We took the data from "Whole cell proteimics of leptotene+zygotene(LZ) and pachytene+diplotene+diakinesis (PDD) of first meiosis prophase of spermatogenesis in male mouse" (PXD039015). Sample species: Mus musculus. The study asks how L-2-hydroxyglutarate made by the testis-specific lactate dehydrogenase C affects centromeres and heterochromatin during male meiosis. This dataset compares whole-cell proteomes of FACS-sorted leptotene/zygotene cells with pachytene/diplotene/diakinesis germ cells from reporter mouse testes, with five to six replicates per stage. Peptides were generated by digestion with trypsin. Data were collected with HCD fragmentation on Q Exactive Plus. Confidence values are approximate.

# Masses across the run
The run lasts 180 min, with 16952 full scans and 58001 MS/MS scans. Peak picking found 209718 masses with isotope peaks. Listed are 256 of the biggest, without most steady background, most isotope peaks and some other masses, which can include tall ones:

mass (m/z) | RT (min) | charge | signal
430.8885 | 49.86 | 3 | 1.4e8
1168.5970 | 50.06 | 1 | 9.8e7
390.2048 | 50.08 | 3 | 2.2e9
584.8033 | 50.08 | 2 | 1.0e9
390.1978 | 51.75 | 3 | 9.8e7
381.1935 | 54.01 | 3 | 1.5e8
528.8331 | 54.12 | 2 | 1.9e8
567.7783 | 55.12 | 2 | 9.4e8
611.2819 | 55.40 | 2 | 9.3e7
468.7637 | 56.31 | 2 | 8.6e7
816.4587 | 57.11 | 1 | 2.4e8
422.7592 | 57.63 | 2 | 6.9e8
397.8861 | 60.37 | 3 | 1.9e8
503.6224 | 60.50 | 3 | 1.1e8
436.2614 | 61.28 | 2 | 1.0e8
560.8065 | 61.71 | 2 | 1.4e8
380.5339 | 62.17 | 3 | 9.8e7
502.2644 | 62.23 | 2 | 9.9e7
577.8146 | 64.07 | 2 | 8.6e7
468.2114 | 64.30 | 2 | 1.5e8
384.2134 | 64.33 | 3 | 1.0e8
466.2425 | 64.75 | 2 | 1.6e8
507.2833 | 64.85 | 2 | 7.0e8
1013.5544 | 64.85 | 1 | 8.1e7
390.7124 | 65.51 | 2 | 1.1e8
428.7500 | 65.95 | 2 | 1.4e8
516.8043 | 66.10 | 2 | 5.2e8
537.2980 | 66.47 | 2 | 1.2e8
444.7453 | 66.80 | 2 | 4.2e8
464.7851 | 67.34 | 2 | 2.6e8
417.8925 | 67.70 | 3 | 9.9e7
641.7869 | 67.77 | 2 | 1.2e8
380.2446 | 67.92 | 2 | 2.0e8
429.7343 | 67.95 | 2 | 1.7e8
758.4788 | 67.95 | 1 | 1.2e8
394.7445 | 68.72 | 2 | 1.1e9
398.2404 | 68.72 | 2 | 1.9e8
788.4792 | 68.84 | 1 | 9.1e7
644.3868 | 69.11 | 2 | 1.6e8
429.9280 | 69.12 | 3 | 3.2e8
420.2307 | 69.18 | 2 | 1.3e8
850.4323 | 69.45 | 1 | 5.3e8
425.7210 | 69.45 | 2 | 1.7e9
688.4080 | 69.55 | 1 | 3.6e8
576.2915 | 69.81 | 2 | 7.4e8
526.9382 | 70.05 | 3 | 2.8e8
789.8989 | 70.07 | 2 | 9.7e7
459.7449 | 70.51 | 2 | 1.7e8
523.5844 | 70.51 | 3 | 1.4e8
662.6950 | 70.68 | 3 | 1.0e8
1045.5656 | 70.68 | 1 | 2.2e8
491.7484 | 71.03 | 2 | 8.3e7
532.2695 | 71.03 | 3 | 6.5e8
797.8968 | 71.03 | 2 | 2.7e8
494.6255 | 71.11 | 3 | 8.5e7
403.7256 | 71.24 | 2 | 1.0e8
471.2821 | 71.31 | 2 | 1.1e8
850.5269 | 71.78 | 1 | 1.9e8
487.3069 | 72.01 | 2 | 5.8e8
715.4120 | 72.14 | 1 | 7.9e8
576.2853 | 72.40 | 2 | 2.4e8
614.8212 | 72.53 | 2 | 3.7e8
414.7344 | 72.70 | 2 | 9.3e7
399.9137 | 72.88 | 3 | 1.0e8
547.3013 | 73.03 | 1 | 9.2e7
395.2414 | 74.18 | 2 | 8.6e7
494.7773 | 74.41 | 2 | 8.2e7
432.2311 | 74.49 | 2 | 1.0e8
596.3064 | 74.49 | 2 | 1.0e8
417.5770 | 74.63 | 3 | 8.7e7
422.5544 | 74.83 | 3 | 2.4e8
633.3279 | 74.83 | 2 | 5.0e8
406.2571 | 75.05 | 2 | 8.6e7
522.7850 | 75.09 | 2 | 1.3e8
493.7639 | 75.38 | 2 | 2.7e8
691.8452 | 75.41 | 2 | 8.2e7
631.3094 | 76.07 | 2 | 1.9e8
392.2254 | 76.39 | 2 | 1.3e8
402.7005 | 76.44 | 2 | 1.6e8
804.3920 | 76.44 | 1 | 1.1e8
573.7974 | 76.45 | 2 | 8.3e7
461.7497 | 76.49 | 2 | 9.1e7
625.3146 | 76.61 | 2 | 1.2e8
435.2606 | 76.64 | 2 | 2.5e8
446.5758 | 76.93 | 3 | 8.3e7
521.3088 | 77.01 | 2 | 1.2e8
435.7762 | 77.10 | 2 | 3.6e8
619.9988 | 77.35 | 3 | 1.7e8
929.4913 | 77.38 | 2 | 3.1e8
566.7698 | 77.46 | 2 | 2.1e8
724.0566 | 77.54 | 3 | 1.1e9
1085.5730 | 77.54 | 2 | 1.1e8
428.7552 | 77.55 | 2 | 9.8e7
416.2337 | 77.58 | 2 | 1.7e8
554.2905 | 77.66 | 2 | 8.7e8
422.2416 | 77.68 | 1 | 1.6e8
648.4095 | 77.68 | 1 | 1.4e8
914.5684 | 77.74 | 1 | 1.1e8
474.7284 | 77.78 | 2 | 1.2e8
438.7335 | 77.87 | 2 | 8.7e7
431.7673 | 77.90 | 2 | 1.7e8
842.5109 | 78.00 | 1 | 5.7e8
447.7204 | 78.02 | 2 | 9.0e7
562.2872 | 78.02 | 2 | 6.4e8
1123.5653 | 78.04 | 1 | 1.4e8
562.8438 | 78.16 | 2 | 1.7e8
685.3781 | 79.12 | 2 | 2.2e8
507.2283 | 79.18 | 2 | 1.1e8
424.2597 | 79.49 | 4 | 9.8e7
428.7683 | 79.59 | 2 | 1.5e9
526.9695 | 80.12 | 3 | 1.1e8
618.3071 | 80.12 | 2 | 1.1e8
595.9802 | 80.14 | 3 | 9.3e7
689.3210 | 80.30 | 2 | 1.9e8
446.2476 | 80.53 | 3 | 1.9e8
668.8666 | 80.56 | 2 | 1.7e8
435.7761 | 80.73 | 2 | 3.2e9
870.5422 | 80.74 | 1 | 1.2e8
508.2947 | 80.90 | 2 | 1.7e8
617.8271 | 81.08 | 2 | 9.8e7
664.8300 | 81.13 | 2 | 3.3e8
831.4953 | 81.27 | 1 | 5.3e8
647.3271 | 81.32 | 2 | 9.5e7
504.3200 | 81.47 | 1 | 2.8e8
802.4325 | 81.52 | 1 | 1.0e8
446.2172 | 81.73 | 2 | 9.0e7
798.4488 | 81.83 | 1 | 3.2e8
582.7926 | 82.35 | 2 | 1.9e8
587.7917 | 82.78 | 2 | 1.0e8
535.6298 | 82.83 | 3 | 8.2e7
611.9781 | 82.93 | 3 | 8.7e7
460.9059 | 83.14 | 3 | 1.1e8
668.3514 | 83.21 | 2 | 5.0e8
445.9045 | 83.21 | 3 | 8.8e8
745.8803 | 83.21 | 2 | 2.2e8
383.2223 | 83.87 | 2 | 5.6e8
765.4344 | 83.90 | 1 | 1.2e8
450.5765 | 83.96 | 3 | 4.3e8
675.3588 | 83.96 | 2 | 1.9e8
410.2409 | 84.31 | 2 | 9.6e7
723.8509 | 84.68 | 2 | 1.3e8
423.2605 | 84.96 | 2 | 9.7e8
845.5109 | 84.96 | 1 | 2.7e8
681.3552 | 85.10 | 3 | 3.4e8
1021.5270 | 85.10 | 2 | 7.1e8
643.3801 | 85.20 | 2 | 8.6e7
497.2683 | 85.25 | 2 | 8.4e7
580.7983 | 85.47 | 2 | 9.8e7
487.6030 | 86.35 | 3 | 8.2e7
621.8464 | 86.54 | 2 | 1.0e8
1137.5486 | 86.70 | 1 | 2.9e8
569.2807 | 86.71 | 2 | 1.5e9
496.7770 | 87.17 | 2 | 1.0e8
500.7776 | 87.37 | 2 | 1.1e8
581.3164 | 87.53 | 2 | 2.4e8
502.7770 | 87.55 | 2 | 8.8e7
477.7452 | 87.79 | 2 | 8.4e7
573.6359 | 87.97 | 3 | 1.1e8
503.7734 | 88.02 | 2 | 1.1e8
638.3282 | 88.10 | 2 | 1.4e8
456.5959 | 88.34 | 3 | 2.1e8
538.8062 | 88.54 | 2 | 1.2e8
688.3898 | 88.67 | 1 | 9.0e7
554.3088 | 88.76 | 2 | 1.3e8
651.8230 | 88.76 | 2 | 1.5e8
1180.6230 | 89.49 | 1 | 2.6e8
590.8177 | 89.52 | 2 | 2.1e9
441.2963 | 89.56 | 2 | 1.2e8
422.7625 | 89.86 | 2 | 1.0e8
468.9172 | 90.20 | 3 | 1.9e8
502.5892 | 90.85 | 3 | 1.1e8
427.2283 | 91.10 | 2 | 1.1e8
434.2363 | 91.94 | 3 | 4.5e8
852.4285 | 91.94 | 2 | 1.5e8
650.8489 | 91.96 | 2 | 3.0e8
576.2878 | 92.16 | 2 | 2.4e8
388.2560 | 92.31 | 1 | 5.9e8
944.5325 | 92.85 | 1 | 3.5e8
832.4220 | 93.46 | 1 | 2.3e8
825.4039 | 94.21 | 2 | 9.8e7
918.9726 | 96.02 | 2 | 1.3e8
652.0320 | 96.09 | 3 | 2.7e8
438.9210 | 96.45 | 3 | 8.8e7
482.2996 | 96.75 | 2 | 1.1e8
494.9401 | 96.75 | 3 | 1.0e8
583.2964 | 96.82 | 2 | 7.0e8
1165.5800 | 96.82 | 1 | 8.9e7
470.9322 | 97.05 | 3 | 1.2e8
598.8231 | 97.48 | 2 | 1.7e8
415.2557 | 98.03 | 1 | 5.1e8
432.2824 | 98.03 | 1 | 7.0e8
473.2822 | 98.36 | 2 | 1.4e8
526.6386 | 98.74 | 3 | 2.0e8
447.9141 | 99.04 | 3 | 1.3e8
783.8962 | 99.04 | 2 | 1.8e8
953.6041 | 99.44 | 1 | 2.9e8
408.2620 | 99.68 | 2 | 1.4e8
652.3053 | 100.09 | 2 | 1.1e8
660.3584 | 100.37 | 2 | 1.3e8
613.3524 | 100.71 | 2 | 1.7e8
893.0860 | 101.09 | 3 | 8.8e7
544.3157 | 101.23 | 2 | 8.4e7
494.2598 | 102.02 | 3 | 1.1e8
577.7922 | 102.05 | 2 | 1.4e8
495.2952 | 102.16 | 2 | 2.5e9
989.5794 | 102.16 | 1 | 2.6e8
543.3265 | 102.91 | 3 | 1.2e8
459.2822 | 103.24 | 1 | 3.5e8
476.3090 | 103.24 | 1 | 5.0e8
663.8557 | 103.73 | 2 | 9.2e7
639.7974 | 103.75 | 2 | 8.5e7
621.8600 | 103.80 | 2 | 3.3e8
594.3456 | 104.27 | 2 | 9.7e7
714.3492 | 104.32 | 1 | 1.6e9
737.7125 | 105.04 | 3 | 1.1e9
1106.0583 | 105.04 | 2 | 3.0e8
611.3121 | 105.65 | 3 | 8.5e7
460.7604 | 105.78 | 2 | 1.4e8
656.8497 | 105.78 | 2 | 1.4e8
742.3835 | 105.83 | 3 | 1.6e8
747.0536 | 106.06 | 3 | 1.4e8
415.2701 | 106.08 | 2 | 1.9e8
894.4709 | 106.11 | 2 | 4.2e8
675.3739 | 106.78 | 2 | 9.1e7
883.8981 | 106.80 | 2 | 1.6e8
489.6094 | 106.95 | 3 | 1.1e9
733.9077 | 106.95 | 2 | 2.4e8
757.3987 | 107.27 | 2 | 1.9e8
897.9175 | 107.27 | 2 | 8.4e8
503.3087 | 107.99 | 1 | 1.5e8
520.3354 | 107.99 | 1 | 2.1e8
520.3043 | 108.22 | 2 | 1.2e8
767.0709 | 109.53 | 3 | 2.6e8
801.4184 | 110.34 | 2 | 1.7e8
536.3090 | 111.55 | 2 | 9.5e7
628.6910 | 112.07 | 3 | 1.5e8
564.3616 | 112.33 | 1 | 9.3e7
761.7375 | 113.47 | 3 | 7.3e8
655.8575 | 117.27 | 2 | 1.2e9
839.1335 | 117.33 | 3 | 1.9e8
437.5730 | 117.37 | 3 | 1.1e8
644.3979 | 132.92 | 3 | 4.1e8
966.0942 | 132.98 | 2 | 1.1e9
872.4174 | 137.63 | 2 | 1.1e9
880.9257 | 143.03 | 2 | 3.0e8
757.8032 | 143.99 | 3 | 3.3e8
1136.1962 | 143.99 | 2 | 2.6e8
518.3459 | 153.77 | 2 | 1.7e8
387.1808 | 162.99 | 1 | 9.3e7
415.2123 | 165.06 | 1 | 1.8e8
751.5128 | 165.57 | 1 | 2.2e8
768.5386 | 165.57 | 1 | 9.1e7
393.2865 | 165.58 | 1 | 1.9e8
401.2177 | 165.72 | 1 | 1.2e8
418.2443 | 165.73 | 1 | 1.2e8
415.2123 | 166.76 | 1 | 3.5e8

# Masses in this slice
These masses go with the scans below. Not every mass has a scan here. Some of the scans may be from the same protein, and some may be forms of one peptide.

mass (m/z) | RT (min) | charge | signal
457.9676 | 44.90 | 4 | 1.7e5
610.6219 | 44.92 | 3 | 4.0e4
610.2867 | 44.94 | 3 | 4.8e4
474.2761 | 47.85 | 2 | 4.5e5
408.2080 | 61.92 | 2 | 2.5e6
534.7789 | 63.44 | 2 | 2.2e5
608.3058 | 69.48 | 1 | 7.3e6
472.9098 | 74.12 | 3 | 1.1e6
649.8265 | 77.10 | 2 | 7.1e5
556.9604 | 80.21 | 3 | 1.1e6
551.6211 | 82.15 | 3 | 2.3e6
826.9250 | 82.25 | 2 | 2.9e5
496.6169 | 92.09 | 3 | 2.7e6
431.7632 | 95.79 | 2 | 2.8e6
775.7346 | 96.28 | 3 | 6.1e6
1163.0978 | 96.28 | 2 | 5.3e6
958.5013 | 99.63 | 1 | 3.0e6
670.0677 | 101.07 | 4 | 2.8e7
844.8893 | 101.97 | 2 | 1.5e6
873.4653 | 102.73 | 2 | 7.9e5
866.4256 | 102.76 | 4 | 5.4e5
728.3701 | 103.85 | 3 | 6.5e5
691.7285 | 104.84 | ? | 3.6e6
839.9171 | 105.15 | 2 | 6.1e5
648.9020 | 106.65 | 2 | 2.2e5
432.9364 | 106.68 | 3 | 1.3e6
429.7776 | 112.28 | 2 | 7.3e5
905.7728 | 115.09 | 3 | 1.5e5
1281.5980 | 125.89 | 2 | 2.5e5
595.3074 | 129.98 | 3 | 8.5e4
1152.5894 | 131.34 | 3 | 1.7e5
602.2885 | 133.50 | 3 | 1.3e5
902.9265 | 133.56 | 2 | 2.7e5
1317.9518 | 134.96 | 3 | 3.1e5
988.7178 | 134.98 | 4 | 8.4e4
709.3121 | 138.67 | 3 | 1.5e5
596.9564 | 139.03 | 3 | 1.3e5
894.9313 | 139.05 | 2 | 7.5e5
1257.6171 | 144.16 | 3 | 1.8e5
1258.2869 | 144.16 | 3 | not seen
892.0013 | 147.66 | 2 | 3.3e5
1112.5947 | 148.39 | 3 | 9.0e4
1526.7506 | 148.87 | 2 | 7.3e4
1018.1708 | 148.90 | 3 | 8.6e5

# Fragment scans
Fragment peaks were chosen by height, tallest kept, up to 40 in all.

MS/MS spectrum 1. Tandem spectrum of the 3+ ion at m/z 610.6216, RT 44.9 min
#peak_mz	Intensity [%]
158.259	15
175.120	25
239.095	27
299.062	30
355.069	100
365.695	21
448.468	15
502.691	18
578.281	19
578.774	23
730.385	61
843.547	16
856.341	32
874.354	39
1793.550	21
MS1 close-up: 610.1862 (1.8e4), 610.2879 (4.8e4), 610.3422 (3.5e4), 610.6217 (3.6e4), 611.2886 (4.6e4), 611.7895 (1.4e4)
Top hit: EQTREDDPQPNESKR isolated at M+1 - possible, 60%; or another sequence or form - possible, 40%
Fragment matches: y1 175.120; y6 730.385; y6²⁺ 365.695; b7 874.354; b7-H2O 856.341

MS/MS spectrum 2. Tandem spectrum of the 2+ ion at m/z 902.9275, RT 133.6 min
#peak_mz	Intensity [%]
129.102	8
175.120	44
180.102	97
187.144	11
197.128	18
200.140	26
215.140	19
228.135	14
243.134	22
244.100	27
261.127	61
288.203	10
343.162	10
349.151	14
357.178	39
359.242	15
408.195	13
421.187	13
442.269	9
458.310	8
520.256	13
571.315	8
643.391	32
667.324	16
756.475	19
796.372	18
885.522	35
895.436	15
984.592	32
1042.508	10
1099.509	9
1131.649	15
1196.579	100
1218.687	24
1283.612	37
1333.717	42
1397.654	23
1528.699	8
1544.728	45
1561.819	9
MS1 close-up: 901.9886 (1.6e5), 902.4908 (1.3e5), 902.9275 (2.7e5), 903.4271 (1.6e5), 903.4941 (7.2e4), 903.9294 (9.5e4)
Top hit: LM(ox)FNSPGFVEFVMDR - confident, 99%
Fragment matches: y1 175.120; y3 421.187; y4 520.256; y5 667.324; y6 796.372; y7 895.436; y8 1042.508; y10 1196.579; y11 1283.612; y12 1397.654; y13 1544.728; b2 261.127; b3 408.195; b2-CH4SO 197.128; internal FNS 349.151
Probable co-eluting peptide: LENIDSFVELGQVALR (2+), giving b2 243.134; y2 288.203; b3 357.178; y3 359.242; y4 458.310; y6 643.391; y7 756.475; y8 885.522; y9 984.592; y10 1131.649; y11 1218.687; y12 1333.717

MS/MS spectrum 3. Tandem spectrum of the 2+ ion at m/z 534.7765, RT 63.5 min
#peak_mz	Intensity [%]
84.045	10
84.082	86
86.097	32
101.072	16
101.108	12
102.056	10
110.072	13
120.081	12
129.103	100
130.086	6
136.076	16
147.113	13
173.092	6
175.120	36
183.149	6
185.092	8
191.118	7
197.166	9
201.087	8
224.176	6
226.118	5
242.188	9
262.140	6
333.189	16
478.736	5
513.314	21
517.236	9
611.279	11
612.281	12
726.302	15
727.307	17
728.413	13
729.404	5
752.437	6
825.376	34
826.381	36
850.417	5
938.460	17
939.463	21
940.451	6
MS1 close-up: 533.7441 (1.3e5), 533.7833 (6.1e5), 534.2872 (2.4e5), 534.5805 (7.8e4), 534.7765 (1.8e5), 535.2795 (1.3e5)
Top hit: DPQSQPQLR - probable, 90%
Fragment matches: y1 175.120; y4 513.314; y6 728.413; a2 185.092; imm(Q-NH3) 84.045; imm(L/I) 86.097; imm(Q) 101.072

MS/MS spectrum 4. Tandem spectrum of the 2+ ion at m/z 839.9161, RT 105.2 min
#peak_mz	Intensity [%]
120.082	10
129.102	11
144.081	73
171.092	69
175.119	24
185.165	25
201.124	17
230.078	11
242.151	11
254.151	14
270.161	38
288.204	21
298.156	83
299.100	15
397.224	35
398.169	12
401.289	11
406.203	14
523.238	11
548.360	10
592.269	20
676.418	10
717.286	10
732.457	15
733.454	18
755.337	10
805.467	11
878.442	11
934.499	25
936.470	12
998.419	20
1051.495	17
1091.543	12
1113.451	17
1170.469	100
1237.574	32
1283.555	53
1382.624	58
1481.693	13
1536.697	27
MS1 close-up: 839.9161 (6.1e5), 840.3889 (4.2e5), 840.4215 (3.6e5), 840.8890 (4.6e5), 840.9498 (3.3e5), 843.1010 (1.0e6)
Top hit: ISLQWDSQVVDSSSK - probable, 90%
Fragment matches: y5 523.238; y9 936.470; y10 1051.495; y11 1237.574; b2 201.124; y1-H2O 129.102

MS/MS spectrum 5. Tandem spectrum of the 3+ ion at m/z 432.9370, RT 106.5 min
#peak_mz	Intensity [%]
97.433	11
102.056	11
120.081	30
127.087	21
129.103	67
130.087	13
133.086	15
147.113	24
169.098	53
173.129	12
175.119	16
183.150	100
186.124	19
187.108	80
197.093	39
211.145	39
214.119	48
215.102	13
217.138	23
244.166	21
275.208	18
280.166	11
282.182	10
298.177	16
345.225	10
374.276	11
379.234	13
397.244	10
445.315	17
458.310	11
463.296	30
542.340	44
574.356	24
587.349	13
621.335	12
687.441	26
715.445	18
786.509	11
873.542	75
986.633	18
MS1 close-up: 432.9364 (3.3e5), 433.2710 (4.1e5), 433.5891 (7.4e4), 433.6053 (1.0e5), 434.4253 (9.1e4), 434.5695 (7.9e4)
Top hit: VNPLSVLEAVKK - confident, 99%
Fragment matches: y1 147.113; y2 275.208; y3 374.276; y4 445.315; y5 574.356; y6 687.441; y7 786.509; y8 873.542; y9 986.633; y10²⁺ 542.340; b2 214.119; y1-H2O 129.103; y1-NH3 130.087; b2-NH3 197.093; a2 186.124; internal PLS-H2O 280.166; internal PLS 298.177; internal PLSV 397.244; imm(E) 102.056

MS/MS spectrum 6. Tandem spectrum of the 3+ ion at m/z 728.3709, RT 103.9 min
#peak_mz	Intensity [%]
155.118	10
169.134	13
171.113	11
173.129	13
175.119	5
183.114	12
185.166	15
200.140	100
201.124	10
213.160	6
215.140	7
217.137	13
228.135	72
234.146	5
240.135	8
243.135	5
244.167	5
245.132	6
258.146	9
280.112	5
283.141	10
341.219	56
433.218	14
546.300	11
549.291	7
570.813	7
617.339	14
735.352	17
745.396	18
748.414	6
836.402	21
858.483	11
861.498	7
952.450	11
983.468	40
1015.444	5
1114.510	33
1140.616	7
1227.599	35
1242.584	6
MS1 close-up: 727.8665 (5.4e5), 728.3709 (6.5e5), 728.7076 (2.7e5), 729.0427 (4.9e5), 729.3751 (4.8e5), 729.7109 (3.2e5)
Top hit: LGSLEYDENTSIIFRPNSK - probable, 90%
Fragment matches: y2 234.146; y6 748.414; y7 861.498; b2 171.113; b3 258.146; b3-H2O 240.135

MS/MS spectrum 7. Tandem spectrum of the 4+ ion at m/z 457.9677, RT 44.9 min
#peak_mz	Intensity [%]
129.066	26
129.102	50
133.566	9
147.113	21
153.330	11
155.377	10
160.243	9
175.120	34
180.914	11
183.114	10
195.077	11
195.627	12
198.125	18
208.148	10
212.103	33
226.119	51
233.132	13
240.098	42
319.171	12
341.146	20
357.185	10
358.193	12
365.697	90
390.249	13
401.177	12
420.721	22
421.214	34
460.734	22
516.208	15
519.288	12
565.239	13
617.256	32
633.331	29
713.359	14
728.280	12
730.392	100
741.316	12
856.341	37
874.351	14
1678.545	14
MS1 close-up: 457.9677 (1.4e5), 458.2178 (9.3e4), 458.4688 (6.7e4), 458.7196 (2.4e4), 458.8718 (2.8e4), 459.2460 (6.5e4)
Top hit: EQTREDDPQPNESKR - probable, 90%
Fragment matches: y1 175.120; y3 390.249; y3²⁺ 195.627; y4 519.288; y5 633.331; y6 730.392; y6²⁺ 365.697; y8³⁺ 319.171; b7 874.351; y6-NH3 713.359; y6-NH3²⁺ 357.185; y7-H2O²⁺ 420.721; y7-NH3²⁺ 421.214; b2-H2O 240.098; b3-H2O 341.146; b6-H2O 741.316; b7-H2O 856.341; internal PQ-CO 198.125; internal PN 212.103; internal PQ 226.119; internal RED 401.177; internal REDD 516.208

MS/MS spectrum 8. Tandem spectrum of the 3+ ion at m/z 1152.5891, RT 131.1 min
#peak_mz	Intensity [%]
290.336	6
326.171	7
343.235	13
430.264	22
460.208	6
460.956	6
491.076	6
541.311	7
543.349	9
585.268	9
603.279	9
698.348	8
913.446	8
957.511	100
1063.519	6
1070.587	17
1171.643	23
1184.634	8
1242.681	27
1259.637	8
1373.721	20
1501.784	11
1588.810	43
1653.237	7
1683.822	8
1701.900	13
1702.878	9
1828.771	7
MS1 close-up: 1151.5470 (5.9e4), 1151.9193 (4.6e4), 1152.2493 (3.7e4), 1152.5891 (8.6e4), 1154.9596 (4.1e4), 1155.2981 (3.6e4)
Top hit: unassigned

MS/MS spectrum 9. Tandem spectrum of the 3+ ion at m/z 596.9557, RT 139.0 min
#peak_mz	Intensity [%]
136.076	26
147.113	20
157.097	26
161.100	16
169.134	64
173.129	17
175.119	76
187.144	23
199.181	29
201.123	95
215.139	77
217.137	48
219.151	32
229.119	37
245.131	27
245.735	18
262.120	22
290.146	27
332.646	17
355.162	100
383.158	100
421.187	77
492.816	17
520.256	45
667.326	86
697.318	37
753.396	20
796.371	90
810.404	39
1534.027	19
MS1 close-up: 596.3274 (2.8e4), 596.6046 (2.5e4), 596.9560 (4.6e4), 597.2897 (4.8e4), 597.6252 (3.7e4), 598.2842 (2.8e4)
Compared with scan 2, the neutral mass is about 16.00 Da lighter. Shared peaks include scan 2's y1, y3, y4, y5 and y6. Moved by the same mass: scan 2's b2 to 245.131.
Top hit: LMFNSPGFVEFVMDR - confident, 99%
Fragment matches: y1 175.119; y2 290.146; y3 421.187; y4 520.256; y5 667.326; y6 796.371; b2 245.131; a2 217.137

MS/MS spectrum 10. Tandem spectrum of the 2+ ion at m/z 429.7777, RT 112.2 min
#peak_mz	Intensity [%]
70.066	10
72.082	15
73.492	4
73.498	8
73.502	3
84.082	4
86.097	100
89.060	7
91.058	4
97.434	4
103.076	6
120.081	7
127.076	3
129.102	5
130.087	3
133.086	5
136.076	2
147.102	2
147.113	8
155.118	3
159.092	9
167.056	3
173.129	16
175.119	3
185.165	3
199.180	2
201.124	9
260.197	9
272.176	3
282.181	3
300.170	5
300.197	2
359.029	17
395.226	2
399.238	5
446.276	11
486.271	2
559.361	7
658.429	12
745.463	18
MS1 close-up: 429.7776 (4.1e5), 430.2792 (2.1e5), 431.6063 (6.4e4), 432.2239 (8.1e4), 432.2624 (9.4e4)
Top hit: LSVLWLK - confident, 99%
Fragment matches: y1 147.113; y2 260.197; y3 446.276; y4 559.361; y5 658.429; y6 745.463; b2 201.124; y1-H2O 129.102; y1-NH3 130.087; b3-H2O 282.181; a2 173.129; internal LW-CO 272.176; internal LW 300.170; internal VLW 399.238; internal SVLW 486.271; imm(V) 72.082; imm(K-NH3) 84.082; imm(L/I) 86.097; imm(W) 159.092

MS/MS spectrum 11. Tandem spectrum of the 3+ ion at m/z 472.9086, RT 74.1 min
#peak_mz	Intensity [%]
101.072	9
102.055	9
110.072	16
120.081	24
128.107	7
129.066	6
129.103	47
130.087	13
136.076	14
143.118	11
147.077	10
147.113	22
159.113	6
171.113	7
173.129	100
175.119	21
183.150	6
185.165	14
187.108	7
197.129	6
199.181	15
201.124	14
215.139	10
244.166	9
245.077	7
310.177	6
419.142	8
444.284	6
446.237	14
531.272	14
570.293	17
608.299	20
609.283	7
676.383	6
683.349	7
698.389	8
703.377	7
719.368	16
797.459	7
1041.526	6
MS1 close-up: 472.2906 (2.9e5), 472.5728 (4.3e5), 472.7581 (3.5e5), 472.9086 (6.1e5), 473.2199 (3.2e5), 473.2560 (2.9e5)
Top hit: SISSDEVKPYYK isolated at M+1 - confident, 99%
Fragment matches: y1 147.113; y2 310.177; y4 570.293; y5 698.389; y6 797.459; y8 1041.526; y10²⁺ 608.299; b2 201.124; y1-H2O 129.103; y1-NH3 130.087; y2-NH3²⁺ 147.077; a2 173.129; internal DE 245.077; internal SSDE 419.142; imm(E) 102.055; imm(Y) 136.076

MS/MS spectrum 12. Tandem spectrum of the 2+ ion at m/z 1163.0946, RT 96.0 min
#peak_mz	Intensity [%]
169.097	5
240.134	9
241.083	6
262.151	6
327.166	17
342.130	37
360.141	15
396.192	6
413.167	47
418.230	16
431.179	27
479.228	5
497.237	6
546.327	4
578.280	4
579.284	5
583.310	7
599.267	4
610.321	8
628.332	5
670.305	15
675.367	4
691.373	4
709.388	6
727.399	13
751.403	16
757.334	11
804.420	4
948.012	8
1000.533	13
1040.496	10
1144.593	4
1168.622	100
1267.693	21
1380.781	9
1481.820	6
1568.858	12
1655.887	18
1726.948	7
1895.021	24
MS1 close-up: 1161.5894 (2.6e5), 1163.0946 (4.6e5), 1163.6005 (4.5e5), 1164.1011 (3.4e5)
Top hit: (ac)-SETAPAASSTLVPAPVEEKPSSK - confident, 99%
Fragment matches: y4 418.230; y5 546.327; y6 675.367; y7 804.420; y9 1000.533; y11 1168.622; y12 1267.693; y13 1380.781; y14 1481.820; y15 1568.858; y16 1655.887; y19 1895.021; y19²⁺ 948.012; b3 360.141; b4 431.179; b6 599.267; b7 670.305; b8 757.334; b2-H2O 241.083; b3-H2O 342.130; b4-H2O 413.167; b11-H2O 1040.496; internal AP 169.097; internal APA 240.134; internal PAAS 327.166; internal PVEEK 583.310

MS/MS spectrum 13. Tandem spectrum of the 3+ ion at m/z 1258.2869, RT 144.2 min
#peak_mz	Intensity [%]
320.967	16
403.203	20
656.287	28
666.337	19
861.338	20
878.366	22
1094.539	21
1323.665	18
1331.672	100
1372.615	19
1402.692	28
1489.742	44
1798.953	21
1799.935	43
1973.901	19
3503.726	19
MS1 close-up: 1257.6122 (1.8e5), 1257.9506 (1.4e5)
Top hit: QM(ox)LESSGEPLPLSDQDVEPVLSAPESLQNLFNNR isolated at M+3 - possible, 60%; or another sequence or form - possible, 40%
Fragment matches: y3 403.203; y11 1331.672; y11²⁺ 666.337; y12 1402.692; y13 1489.742; y16 1798.953; b8 878.366; b8-NH3 861.338; internal PLSDQD 656.287

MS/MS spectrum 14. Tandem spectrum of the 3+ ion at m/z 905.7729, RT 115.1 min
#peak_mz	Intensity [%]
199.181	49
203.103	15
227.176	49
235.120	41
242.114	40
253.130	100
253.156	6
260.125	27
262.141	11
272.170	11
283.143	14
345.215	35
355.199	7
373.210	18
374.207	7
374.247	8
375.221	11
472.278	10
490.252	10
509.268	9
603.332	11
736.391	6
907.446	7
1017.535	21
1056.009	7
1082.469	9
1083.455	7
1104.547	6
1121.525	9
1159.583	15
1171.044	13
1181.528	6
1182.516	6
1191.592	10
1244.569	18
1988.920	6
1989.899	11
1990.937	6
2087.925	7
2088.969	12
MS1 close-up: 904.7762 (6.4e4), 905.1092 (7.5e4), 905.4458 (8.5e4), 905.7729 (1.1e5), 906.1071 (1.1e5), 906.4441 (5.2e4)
Top hit: ILFYNDEQDKEQSSPSMVLDIDK isolated at M+1 - probable, 90%
Fragment matches: y2 262.141; y3 375.221; y4 490.252; y5 603.332; y9 1017.535; y9²⁺ 509.268; y10 1104.547; y11 1191.592; y20²⁺ 1171.044; y21²⁺ 1244.569; b2 227.176; b3 374.247; a2 199.181

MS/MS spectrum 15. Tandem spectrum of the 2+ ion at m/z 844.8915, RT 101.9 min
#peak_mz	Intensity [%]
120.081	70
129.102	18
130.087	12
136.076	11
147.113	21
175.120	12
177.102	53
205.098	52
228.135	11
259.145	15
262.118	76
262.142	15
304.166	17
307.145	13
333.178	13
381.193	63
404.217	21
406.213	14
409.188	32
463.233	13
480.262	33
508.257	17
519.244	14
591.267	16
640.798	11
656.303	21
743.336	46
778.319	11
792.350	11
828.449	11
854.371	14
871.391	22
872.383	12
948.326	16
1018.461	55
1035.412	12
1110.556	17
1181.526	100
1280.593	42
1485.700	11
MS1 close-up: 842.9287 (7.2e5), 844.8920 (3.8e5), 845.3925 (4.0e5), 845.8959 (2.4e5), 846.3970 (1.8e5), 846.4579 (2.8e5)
Top hit: GFGFVYFQSHDAADK - confident, 99%
Fragment matches: y1 147.113; y2 262.142; y3 333.178; y4 404.217; y5 519.244; y6 656.303; y7 743.336; y8 871.391; y9 1018.461; y10 1181.526; y10²⁺ 591.267; y11 1280.593; y11²⁺ 640.798; b2 205.098; b3 262.118; b4 409.188; b5 508.257; y1-H2O 129.102; y1-NH3 130.087; y8-NH3 854.371; a2 177.102; a4 381.193; a5 480.262; internal GFV 304.166; imm(F) 120.081; imm(Y) 136.076

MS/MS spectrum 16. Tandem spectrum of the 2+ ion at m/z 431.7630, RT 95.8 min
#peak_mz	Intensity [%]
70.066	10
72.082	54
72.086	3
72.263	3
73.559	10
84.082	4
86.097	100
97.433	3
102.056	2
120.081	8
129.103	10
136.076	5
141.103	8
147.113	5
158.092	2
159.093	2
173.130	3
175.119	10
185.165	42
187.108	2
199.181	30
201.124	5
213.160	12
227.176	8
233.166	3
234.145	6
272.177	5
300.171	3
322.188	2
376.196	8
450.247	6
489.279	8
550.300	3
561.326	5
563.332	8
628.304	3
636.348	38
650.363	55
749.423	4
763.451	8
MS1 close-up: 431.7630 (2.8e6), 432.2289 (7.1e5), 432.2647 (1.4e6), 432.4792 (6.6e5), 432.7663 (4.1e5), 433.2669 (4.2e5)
Top hit: VLSLQFR - confident, 99%
Fragment matches: y1 175.119; y2 322.188; y3 450.247; y4 563.332; y5 650.363; y6 763.451; b2 213.160; y1-NH3 158.092; a2 185.165; internal LS-CO 173.130; internal LS 201.124; imm(V) 72.082; imm(L/I) 86.097; imm(F) 120.081

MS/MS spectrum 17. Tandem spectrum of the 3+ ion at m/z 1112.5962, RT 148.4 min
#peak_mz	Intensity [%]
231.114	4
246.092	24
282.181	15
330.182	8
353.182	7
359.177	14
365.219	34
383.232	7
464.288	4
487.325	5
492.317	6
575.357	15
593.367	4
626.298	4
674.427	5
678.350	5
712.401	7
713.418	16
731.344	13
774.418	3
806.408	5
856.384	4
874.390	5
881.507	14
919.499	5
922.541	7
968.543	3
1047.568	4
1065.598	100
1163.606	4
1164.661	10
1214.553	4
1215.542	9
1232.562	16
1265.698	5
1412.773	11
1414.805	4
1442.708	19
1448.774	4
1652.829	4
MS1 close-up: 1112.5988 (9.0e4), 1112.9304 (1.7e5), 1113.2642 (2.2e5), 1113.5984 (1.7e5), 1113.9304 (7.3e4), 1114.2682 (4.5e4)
Top hit: MNIPSTSPW(diox)SVPLPLATVFTVPSPAPEVQLK - unlikely, 35%; or another sequence or form - likely, 65%
Fragment matches: y4 487.325; y6 713.418; y8 881.507; y9 968.543; y10 1065.598; y11 1164.661; y12 1265.698; y13 1412.773; b2 246.092; b3 359.177; b7 731.344; b11 1232.562; b13 1442.708; b15 1652.829; y10-H2O 1047.568; b6-H2O 626.298; b11-H2O 1214.553; b11-NH3 1215.542; internal PLA 282.181; internal PSPA 353.182; internal PLAT 383.232; internal PLPLA 492.317; internal PLPLAT 593.367

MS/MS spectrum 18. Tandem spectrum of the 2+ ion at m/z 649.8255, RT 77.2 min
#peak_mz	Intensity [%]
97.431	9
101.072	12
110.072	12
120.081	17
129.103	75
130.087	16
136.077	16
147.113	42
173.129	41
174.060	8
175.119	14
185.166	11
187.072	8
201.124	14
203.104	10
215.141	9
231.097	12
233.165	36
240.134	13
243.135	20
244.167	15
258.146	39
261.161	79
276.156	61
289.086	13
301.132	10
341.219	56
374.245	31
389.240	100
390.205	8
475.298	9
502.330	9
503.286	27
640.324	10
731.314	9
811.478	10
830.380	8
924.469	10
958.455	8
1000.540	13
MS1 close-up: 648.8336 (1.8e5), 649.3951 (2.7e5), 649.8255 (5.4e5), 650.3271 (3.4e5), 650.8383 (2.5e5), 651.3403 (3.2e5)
Top hit: (ac)-MDAQKDVQPPK - confident, 99%
Fragment matches: y1 147.113; y2 244.167; y3 341.219; y7 811.478; b1 174.060; b2 289.086; b6 731.314; b7 830.380; y1-H2O 129.103; y1-NH3 130.087; imm(Q) 101.072

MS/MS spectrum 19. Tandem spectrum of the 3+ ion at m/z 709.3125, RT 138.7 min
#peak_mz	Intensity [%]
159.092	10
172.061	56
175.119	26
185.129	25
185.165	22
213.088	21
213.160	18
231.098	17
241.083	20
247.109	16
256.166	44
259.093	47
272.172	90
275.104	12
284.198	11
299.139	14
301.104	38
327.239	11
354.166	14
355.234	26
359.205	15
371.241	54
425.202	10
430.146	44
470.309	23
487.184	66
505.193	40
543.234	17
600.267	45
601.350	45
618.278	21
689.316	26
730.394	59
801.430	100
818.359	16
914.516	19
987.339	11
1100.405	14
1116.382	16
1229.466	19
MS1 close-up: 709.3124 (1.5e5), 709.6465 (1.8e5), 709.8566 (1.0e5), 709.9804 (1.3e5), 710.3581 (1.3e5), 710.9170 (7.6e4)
Top hit: not identified

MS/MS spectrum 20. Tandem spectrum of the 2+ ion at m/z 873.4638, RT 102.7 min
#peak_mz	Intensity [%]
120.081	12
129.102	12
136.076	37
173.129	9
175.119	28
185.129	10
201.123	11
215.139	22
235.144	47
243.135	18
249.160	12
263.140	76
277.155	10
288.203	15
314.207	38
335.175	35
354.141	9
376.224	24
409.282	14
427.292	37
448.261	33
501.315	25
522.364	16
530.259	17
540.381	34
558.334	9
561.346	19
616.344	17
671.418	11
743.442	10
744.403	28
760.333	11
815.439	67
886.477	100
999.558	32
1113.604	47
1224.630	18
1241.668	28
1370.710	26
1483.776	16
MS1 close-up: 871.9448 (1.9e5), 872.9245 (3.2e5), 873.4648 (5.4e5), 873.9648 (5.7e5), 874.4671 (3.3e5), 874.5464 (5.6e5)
Top hit: VYLEQNLAAQDNVLR - confident, 99%
Fragment matches: y1 175.119; y2 288.203; y4 501.315; y5 616.344; y6 744.403; y7 815.439; y8 886.477; y9 999.558; y10 1113.604; y11 1241.668; y12 1370.710; y13 1483.776; b2 263.140; b3 376.224; y11-NH3 1224.630; a2 235.144; internal LA 185.129; internal LE-CO 215.139; internal LE 243.135; internal YL-CO 249.160; internal YL 277.155; imm(Y) 136.076

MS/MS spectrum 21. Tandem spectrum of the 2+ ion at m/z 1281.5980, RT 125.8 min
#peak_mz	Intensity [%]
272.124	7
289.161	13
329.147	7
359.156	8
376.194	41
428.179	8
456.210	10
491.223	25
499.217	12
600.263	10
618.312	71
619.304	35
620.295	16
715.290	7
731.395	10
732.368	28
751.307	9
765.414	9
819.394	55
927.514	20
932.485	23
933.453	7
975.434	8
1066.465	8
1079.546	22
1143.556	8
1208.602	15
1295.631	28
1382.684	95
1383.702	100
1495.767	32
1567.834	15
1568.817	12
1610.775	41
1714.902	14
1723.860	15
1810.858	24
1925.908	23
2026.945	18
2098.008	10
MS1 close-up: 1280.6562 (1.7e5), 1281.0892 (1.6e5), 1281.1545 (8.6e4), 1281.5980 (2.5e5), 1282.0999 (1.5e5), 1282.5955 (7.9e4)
Top hit: STTSSATDSLDLSSEFLSLQDSGGR isolated at M+1 - confident, 99%
Fragment matches: y3 289.161; y4 376.194; y5 491.223; y7 732.368; y8 819.394; y9 932.485; y10 1079.546; y11 1208.602; y12 1295.631; y13 1382.684; y14 1495.767; y15 1610.775; y16 1723.860; y17 1810.858; y18 1925.908; y19 2026.945; y20 2098.008; b8 751.307; b11 1066.465; b3-H2O 272.124; b4-H2O 359.156

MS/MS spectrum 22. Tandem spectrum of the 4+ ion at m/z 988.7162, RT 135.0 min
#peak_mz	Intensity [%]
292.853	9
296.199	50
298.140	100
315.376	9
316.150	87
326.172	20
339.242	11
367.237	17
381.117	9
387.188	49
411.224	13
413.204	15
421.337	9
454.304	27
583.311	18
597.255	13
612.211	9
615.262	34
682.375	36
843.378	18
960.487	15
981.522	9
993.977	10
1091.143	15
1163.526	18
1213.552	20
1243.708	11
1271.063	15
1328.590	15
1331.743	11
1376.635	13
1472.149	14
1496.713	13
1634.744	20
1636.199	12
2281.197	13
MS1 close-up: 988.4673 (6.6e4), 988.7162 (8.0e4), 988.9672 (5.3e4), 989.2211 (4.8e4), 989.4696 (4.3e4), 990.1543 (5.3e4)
Top hit: DTVAPVVPDLSSDIDTSNFDDLEEDKGDEETFPIPK isolated at M+2 - probable, 90%
Fragment matches: y4 454.304; y21²⁺ 1213.552; y22²⁺ 1271.063; y26²⁺ 1472.149; y29²⁺ 1634.744; b3 316.150; b4 387.188; b6 583.311; b7 682.375; y3-H2O 339.242; b3-H2O 298.140; internal PVV 296.199; internal PDL 326.172; internal VAPV 367.237; internal VVPD 411.224; internal PDLS 413.204; internal PDLSSD 615.262

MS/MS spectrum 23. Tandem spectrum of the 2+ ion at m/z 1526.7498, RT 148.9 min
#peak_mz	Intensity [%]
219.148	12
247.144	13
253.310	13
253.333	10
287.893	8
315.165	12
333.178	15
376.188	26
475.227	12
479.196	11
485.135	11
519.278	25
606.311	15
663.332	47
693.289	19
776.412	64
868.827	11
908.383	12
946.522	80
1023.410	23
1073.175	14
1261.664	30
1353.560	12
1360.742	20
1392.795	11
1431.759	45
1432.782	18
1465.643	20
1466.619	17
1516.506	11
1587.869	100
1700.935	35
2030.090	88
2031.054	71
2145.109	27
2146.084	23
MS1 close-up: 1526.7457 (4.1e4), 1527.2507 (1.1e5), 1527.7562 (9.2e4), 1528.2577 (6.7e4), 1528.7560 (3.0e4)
Top hit: VFEMADSQDPTMIGVAVDTVGILGSSVEGK - confident, 99%
Fragment matches: y3 333.178; y5 519.278; y6 606.311; y7 663.332; y8 776.412; y10 946.522; y13 1261.664; y14 1360.742; y15 1431.759; y17 1587.869; y18 1700.935; y21 2030.090; y22 2145.109; b2 247.144; b3 376.188; b6 693.289; b8 908.383; b9 1023.410; b13 1465.643; y3-H2O 315.165; a2 219.148; internal FEMA 479.196

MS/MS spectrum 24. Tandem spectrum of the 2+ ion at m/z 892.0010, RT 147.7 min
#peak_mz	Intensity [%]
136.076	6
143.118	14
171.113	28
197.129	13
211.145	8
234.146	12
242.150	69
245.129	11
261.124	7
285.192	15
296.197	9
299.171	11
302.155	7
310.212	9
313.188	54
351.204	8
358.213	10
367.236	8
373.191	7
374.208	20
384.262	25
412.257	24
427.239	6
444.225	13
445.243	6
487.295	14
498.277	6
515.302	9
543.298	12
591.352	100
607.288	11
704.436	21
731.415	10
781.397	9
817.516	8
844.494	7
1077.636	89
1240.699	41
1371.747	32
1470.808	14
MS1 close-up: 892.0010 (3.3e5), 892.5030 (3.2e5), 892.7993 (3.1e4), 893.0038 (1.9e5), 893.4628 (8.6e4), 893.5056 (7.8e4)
Top hit: GLAAVMYPYLLPFISK - confident, 99%
Fragment matches: y2 234.146; y5 591.352; y6 704.436; y7 817.516; y9 1077.636; y10 1240.699; y11 1371.747; y12 1470.808; b2 171.113; b3 242.150; b4 313.188; b5 412.257; b6 543.298; a2 143.118; a4 285.192; a5 384.262; a6 515.302; internal LP 211.145; internal PF 245.129; internal YP 261.124; internal AVM 302.155; internal LPF 358.213; internal AAVM 373.191; internal PYL 374.208; internal PFIS 445.243; internal PYLL 487.295; internal PYLLPF 731.415; imm(Y) 136.076

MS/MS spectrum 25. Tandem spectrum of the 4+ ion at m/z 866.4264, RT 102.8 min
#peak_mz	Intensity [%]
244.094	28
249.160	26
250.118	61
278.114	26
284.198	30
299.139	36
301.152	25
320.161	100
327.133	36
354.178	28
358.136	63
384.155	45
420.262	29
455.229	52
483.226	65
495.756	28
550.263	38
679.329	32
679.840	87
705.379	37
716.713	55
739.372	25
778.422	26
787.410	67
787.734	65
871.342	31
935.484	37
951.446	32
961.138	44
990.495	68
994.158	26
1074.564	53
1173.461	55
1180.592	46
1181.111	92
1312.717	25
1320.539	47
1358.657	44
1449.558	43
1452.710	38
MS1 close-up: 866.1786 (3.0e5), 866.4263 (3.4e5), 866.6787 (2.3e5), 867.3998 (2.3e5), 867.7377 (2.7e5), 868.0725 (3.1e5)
Top hit: VGYYVNNEYPDPELRENPPPKPDFSQLQR isolated at M+1 - possible, 60%; or VGYYVNN(deam)EYPDPELRENPPPKPDFSQLQR - unlikely, 15%; or VGYYVN(deam)NEYPDPELRENPPPKPDFSQLQR - unlikely, 10%; or another sequence or form - unlikely, 15%
Fragment matches, taking the likeliest candidate: y6 778.422; y8 990.495; y8²⁺ 495.756; y11 1312.717; y12²⁺ 705.379; y18²⁺ 1074.564; y18³⁺ 716.713; y20²⁺ 1180.592; y20³⁺ 787.410; b3 320.161; b4 483.226; a4 455.229; internal NNE 358.136; internal GYY 384.155; internal PPPK 420.262; internal PELREN 739.372

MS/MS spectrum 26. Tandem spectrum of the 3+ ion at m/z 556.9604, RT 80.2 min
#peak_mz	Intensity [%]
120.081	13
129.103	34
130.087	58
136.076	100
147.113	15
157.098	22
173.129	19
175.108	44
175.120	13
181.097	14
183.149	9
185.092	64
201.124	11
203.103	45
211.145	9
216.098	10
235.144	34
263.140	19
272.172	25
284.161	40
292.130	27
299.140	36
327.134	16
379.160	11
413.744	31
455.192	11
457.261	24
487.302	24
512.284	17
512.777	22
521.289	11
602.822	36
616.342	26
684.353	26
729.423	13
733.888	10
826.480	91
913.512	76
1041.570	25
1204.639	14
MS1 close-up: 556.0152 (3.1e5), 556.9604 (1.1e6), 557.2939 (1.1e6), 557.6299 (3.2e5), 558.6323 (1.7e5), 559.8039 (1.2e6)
Top hit: TTVYYQSPLESKPR - confident, 99%
Fragment matches: y1 175.120; y2 272.172; y4 487.302; y5 616.342; y6 729.423; y7 826.480; y7²⁺ 413.744; y8 913.512; y8²⁺ 457.261; y9 1041.570; y9²⁺ 521.289; y10 1204.639; y10²⁺ 602.822; y11²⁺ 684.353; y12²⁺ 733.888; b2 203.103; y9-H2O²⁺ 512.284; y9-NH3²⁺ 512.777; b2-H2O 185.092; b3-H2O 284.161; a2 175.108; internal TV-CO 173.129; internal PL-CO 183.149; internal TV 201.124; internal PL 211.145; internal QS 216.098; internal VY-CO 235.144; internal VY 263.140; internal YQ 292.130; internal YY-CO 299.140; internal YY 327.134; internal YQS 379.160; internal YYQ 455.192; imm(Y) 136.076

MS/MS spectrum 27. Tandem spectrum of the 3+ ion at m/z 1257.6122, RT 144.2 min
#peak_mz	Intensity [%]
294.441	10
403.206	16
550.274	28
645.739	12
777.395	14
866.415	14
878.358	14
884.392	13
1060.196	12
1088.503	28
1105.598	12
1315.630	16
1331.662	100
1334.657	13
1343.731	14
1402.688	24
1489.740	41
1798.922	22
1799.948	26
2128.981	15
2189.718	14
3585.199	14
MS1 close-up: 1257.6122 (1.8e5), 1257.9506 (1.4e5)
Top hit: QM(ox)LESSGEPLPLSDQDVEPVLSAPESLQNLFNNR isolated at M+1 - possible, 60%; or QM(ox)LESSGEPLPLSDQ(deam)DVEPVLSAPESLQNLFNNR - unlikely, 25%
The 1 Da shift has two readings: isotope or deamidation.
Fragment matches, taking the likeliest candidate: y3 403.206; y4 550.274; y6 777.395; y11 1331.662; y12 1402.688; y13 1489.740; y16 1798.922; b8 878.358; b10 1088.503

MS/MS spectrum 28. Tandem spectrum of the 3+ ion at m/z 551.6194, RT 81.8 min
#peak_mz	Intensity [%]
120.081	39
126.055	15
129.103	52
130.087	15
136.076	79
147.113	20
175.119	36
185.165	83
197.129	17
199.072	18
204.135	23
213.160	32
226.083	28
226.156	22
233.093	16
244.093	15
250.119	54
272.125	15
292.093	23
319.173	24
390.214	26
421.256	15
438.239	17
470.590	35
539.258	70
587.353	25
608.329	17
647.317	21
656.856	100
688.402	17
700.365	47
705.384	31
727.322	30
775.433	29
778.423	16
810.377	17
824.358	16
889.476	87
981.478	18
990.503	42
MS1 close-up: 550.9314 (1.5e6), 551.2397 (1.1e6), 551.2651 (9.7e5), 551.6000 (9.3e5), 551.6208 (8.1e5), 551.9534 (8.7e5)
Top hit: ENPPPKPDFSQLQR - probable, 90%
Fragment matches: y1 175.119; y6 778.423; y8 990.503; y10²⁺ 608.329; y11²⁺ 656.856; y11³⁺ 438.239; y12²⁺ 705.384; y12³⁺ 470.590; b2 244.093; b2-H2O 226.083; imm(F) 120.081
Probable co-eluting peptide: IAVHPDYQGMGYGSR (3+), giving y3 319.173; b4 421.256; y5 539.258; y7 727.322; b9 981.478

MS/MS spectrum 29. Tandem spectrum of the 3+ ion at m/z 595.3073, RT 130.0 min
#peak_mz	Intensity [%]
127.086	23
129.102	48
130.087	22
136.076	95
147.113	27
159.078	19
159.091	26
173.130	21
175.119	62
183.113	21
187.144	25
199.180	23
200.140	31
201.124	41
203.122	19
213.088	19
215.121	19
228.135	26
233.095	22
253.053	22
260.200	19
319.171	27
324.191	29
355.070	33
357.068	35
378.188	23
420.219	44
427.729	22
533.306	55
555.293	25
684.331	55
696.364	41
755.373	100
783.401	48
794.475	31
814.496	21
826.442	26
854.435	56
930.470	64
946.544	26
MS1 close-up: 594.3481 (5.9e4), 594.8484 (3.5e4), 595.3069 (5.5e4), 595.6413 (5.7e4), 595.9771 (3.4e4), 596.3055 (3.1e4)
Top hit: RDSPVEAVFSYLTGSR - confident, 99%
Fragment matches: y1 175.119; y3 319.171; y4 420.219; y5 533.306; y6 696.364; y7 783.401; y8 930.470; b5 555.293; b6 684.331; b7 755.373; b7²⁺ 378.188; b8 854.435; b8²⁺ 427.729; a8 826.442; internal TG 159.078; imm(Y) 136.076

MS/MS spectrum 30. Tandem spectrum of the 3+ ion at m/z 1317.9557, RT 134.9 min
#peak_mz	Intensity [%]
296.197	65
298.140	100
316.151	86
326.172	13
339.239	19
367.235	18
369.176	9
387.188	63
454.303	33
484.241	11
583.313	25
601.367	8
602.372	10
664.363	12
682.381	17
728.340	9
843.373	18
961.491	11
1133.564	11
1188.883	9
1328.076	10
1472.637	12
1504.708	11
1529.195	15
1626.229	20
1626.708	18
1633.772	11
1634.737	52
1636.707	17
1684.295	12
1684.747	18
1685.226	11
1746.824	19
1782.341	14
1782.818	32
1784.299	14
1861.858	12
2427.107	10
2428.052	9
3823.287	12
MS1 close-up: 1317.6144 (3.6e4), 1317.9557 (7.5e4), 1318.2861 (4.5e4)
Top hit: DTVAPVVPDLSSDIDTSNFDDLEEDKGDEETFPIPK isolated at M+2 - likely, 65%; or DTVAPVVPDLSSDIDTSN(deam)FDDLEEDKGDEETFPIPK isolated at M+1 - unlikely, 25%
The 1 Da shift has two readings: isotope or deamidation.
Fragment matches, taking the likeliest candidate: y4 454.303; y5 601.367; y13 1504.708; y14 1633.772; y15 1746.824; y16 1861.858; y29²⁺ 1634.737; y30²⁺ 1684.295; y32²⁺ 1782.341; b3 316.151; b4 387.188; b5 484.241; b6 583.313; b7 682.381; y3-H2O 339.239; y29-NH3²⁺ 1626.229; b3-H2O 298.140; b4-H2O 369.176; b7-H2O 664.363; internal PVV 296.197; internal PDL 326.172; internal VAPV 367.235; y5 13C 602.372

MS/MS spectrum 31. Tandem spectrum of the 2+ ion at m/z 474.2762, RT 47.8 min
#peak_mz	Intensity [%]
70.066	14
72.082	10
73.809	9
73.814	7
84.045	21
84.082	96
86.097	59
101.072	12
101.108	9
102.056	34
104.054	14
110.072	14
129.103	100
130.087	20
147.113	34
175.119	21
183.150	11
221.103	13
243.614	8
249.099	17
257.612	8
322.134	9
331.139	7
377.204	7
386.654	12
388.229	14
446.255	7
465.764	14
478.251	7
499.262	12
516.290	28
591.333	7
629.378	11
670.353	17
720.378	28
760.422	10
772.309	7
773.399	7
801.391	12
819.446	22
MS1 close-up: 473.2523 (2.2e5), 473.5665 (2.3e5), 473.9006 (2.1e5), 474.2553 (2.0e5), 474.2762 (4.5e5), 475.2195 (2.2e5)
Top hit: KVEITTEK - confident, 99%
Fragment matches: y1 147.113; y3 377.204; y4 478.251; y5 591.333; y6 720.378; y7 819.446; y1-H2O 129.103; y1-NH3 130.087; a1 101.108; prec-NH3²⁺ 465.764; imm(V) 72.082; imm(E-H2O) 84.045; imm(K-NH3) 84.082; imm(L/I) 86.097; imm(E) 102.056

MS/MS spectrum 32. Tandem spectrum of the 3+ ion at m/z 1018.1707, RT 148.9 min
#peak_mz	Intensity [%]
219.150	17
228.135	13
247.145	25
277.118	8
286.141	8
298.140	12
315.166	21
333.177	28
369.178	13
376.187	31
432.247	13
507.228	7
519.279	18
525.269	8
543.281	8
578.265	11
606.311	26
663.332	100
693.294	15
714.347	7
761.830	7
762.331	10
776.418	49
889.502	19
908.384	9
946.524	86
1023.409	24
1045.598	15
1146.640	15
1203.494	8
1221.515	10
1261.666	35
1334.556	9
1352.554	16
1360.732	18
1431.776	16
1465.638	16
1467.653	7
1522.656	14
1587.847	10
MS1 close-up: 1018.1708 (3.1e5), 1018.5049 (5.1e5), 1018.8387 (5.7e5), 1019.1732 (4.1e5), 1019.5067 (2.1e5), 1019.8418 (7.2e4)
The same neutral mass as scan 23, at another charge and at about the same time. Shared peaks include that scan's y5, y6, y7, y8, y10, y13, y14 and y15.
Top hit: VFEMADSQDPTMIGVAVDTVGILGSSVEGK - confident, 99%
Fragment matches: y3 333.177; y4 432.247; y5 519.279; y6 606.311; y7 663.332; y8 776.418; y9 889.502; y10 946.524; y11 1045.598; y12 1146.640; y13 1261.666; y14 1360.732; y15 1431.776; b2 247.145; b3 376.187; b4 507.228; b5 578.265; b6 693.294; b8 908.384; b9 1023.409; b11 1221.515; b12 1352.554; b13 1465.638; b14 1522.656; y3-H2O 315.166; b11-H2O 1203.494; a2 219.150; internal GVA 228.135; internal FE 277.118; internal AVD 286.141

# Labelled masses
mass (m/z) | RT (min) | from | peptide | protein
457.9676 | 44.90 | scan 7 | EQTREDDPQPNESKR | S100pbp
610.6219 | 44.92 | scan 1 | EQTREDDPQPNESKR isolated at M+1 (uncertain) | S100pbp, if the peptide is right
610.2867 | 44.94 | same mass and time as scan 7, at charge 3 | EQTREDDPQPNESKR | S100pbp
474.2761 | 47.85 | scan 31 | KVEITTEK | Pigk
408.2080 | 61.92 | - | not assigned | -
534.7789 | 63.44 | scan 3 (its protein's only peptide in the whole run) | DPQSQPQLR | R3hdm1 (rests on one peptide)
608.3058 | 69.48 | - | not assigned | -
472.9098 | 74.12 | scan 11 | SISSDEVKPYYK isolated at M+1 | Ltn1
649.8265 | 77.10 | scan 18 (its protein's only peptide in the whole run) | (ac)-MDAQKDVQPPK | Polr2k (rests on one peptide)
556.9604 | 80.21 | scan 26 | TTVYYQSPLESKPR | Atad2
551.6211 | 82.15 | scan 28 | ENPPPKPDFSQLQR | Asf1b
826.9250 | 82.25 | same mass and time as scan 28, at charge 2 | ENPPPKPDFSQLQR | Asf1b
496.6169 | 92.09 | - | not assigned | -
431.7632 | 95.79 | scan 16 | VLSLQFR | Ptpn23
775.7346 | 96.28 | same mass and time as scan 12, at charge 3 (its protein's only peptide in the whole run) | (ac)-SETAPAASSTLVPAPVEEKPSSK | H1f6 (rests on one peptide)
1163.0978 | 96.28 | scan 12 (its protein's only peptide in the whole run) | (ac)-SETAPAASSTLVPAPVEEKPSSK | H1f6 (rests on one peptide)
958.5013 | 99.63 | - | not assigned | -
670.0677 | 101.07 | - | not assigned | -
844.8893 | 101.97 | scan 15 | GFGFVYFQSHDAADK | Hnrnpa0
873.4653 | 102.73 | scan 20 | VYLEQNLAAQDNVLR | Ptpn23
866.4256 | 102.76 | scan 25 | VGYYVNNEYPDPELRENPPPKPDFSQLQR isolated at M+1 (modification uncertain) | Asf1b
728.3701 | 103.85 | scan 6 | LGSLEYDENTSIIFRPNSK | Virma
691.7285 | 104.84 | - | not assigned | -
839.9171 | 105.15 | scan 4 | ISLQWDSQVVDSSSK | Pigk
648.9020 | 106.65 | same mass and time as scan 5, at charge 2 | VNPLSVLEAVKK | Prxl2a
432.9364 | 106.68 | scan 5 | VNPLSVLEAVKK | Prxl2a
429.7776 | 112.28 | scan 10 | LSVLWLK | Ltn1
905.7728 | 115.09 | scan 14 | ILFYNDEQDKEQSSPSMVLDIDK isolated at M+1 | Rock1
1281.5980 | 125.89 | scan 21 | STTSSATDSLDLSSEFLSLQDSGGR isolated at M+1 | Atad2
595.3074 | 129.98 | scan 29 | RDSPVEAVFSYLTGSR | Nup98
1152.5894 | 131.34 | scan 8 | not assigned | -
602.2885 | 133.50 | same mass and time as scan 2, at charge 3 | LM(ox)FNSPGFVEFVMDR | Psmd5
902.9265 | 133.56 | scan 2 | LM(ox)FNSPGFVEFVMDR | Psmd5
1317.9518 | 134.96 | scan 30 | DTVAPVVPDLSSDIDTSNFDDLEEDKGDEETFPIPK isolated at M+2 (uncertain) | Rock1
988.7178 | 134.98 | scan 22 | DTVAPVVPDLSSDIDTSNFDDLEEDKGDEETFPIPK isolated at M+2 | Rock1
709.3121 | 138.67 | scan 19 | not assigned | -
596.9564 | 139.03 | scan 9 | LMFNSPGFVEFVMDR | Psmd5
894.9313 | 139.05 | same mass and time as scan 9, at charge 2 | LMFNSPGFVEFVMDR | Psmd5
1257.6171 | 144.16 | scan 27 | QM(ox)LESSGEPLPLSDQDVEPVLSAPESLQNLFNNR isolated at M+1 (uncertain) | Virma
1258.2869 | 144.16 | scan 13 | QM(ox)LESSGEPLPLSDQDVEPVLSAPESLQNLFNNR isolated at M+3 (uncertain) | Virma, if the peptide is right
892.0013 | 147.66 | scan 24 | GLAAVMYPYLLPFISK | Ltn1
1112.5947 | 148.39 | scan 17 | MNIPSTSPW(diox)SVPLPLATVFTVPSPAPEVQLK (only a guess) | Nup98, if the peptide is right
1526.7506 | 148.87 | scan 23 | VFEMADSQDPTMIGVAVDTVGILGSSVEGK | Psmd5
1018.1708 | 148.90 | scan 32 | VFEMADSQDPTMIGVAVDTVGILGSSVEGK | Psmd5

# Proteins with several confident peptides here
- Scans 2, 9, 23 and 32: 2 peptides of 26S proteasome non-ATPase regulatory subunit 5 (Psmd5, Q8BJY1). These scans cover residues 300-329 and 430-444 of its 504 residues.
- Scans 4 and 31: 2 peptides of GPI-anchor transamidase (Pigk, Q9CXY9). These scans cover residues 309-331 of its 395 residues.
- Scans 6 and 27: 2 peptides of Protein virilizer homolog (Virma, A2AIV2). These scans cover residues 87-105 and 1481-1514 of its 1811 residues. Scan 13 may belong here too.
- Scans 10, 11 and 24: 3 peptides of E3 ubiquitin-protein ligase listerin (Ltn1, Q6A009). These scans cover residues 354-369, 897-903 and 1099-1110 of its 1767 residues.
- Scans 14, 22 and 30: 2 peptides of Rho-associated protein kinase 1 (Rock1, P70335). These scans cover residues 350-385 and 1150-1172 of its 1354 residues.
- Scans 16 and 20: 2 peptides of Tyrosine-protein phosphatase non-receptor type 23 (Ptpn23, Q6PB44). These scans cover residues 616-630 and 1389-1395 of its 1692 residues.
- Scans 21 and 26: 2 peptides of ATPase family AAA domain-containing protein 2 (Atad2, G3X963). These scans cover residues 14-38 and 280-293 of its 1364 residues.
- Scans 25 and 28: 2 peptides of Histone chaperone ASF1B (Asf1b, Q9DAP7). These scans cover residues 109-137 of its 202 residues.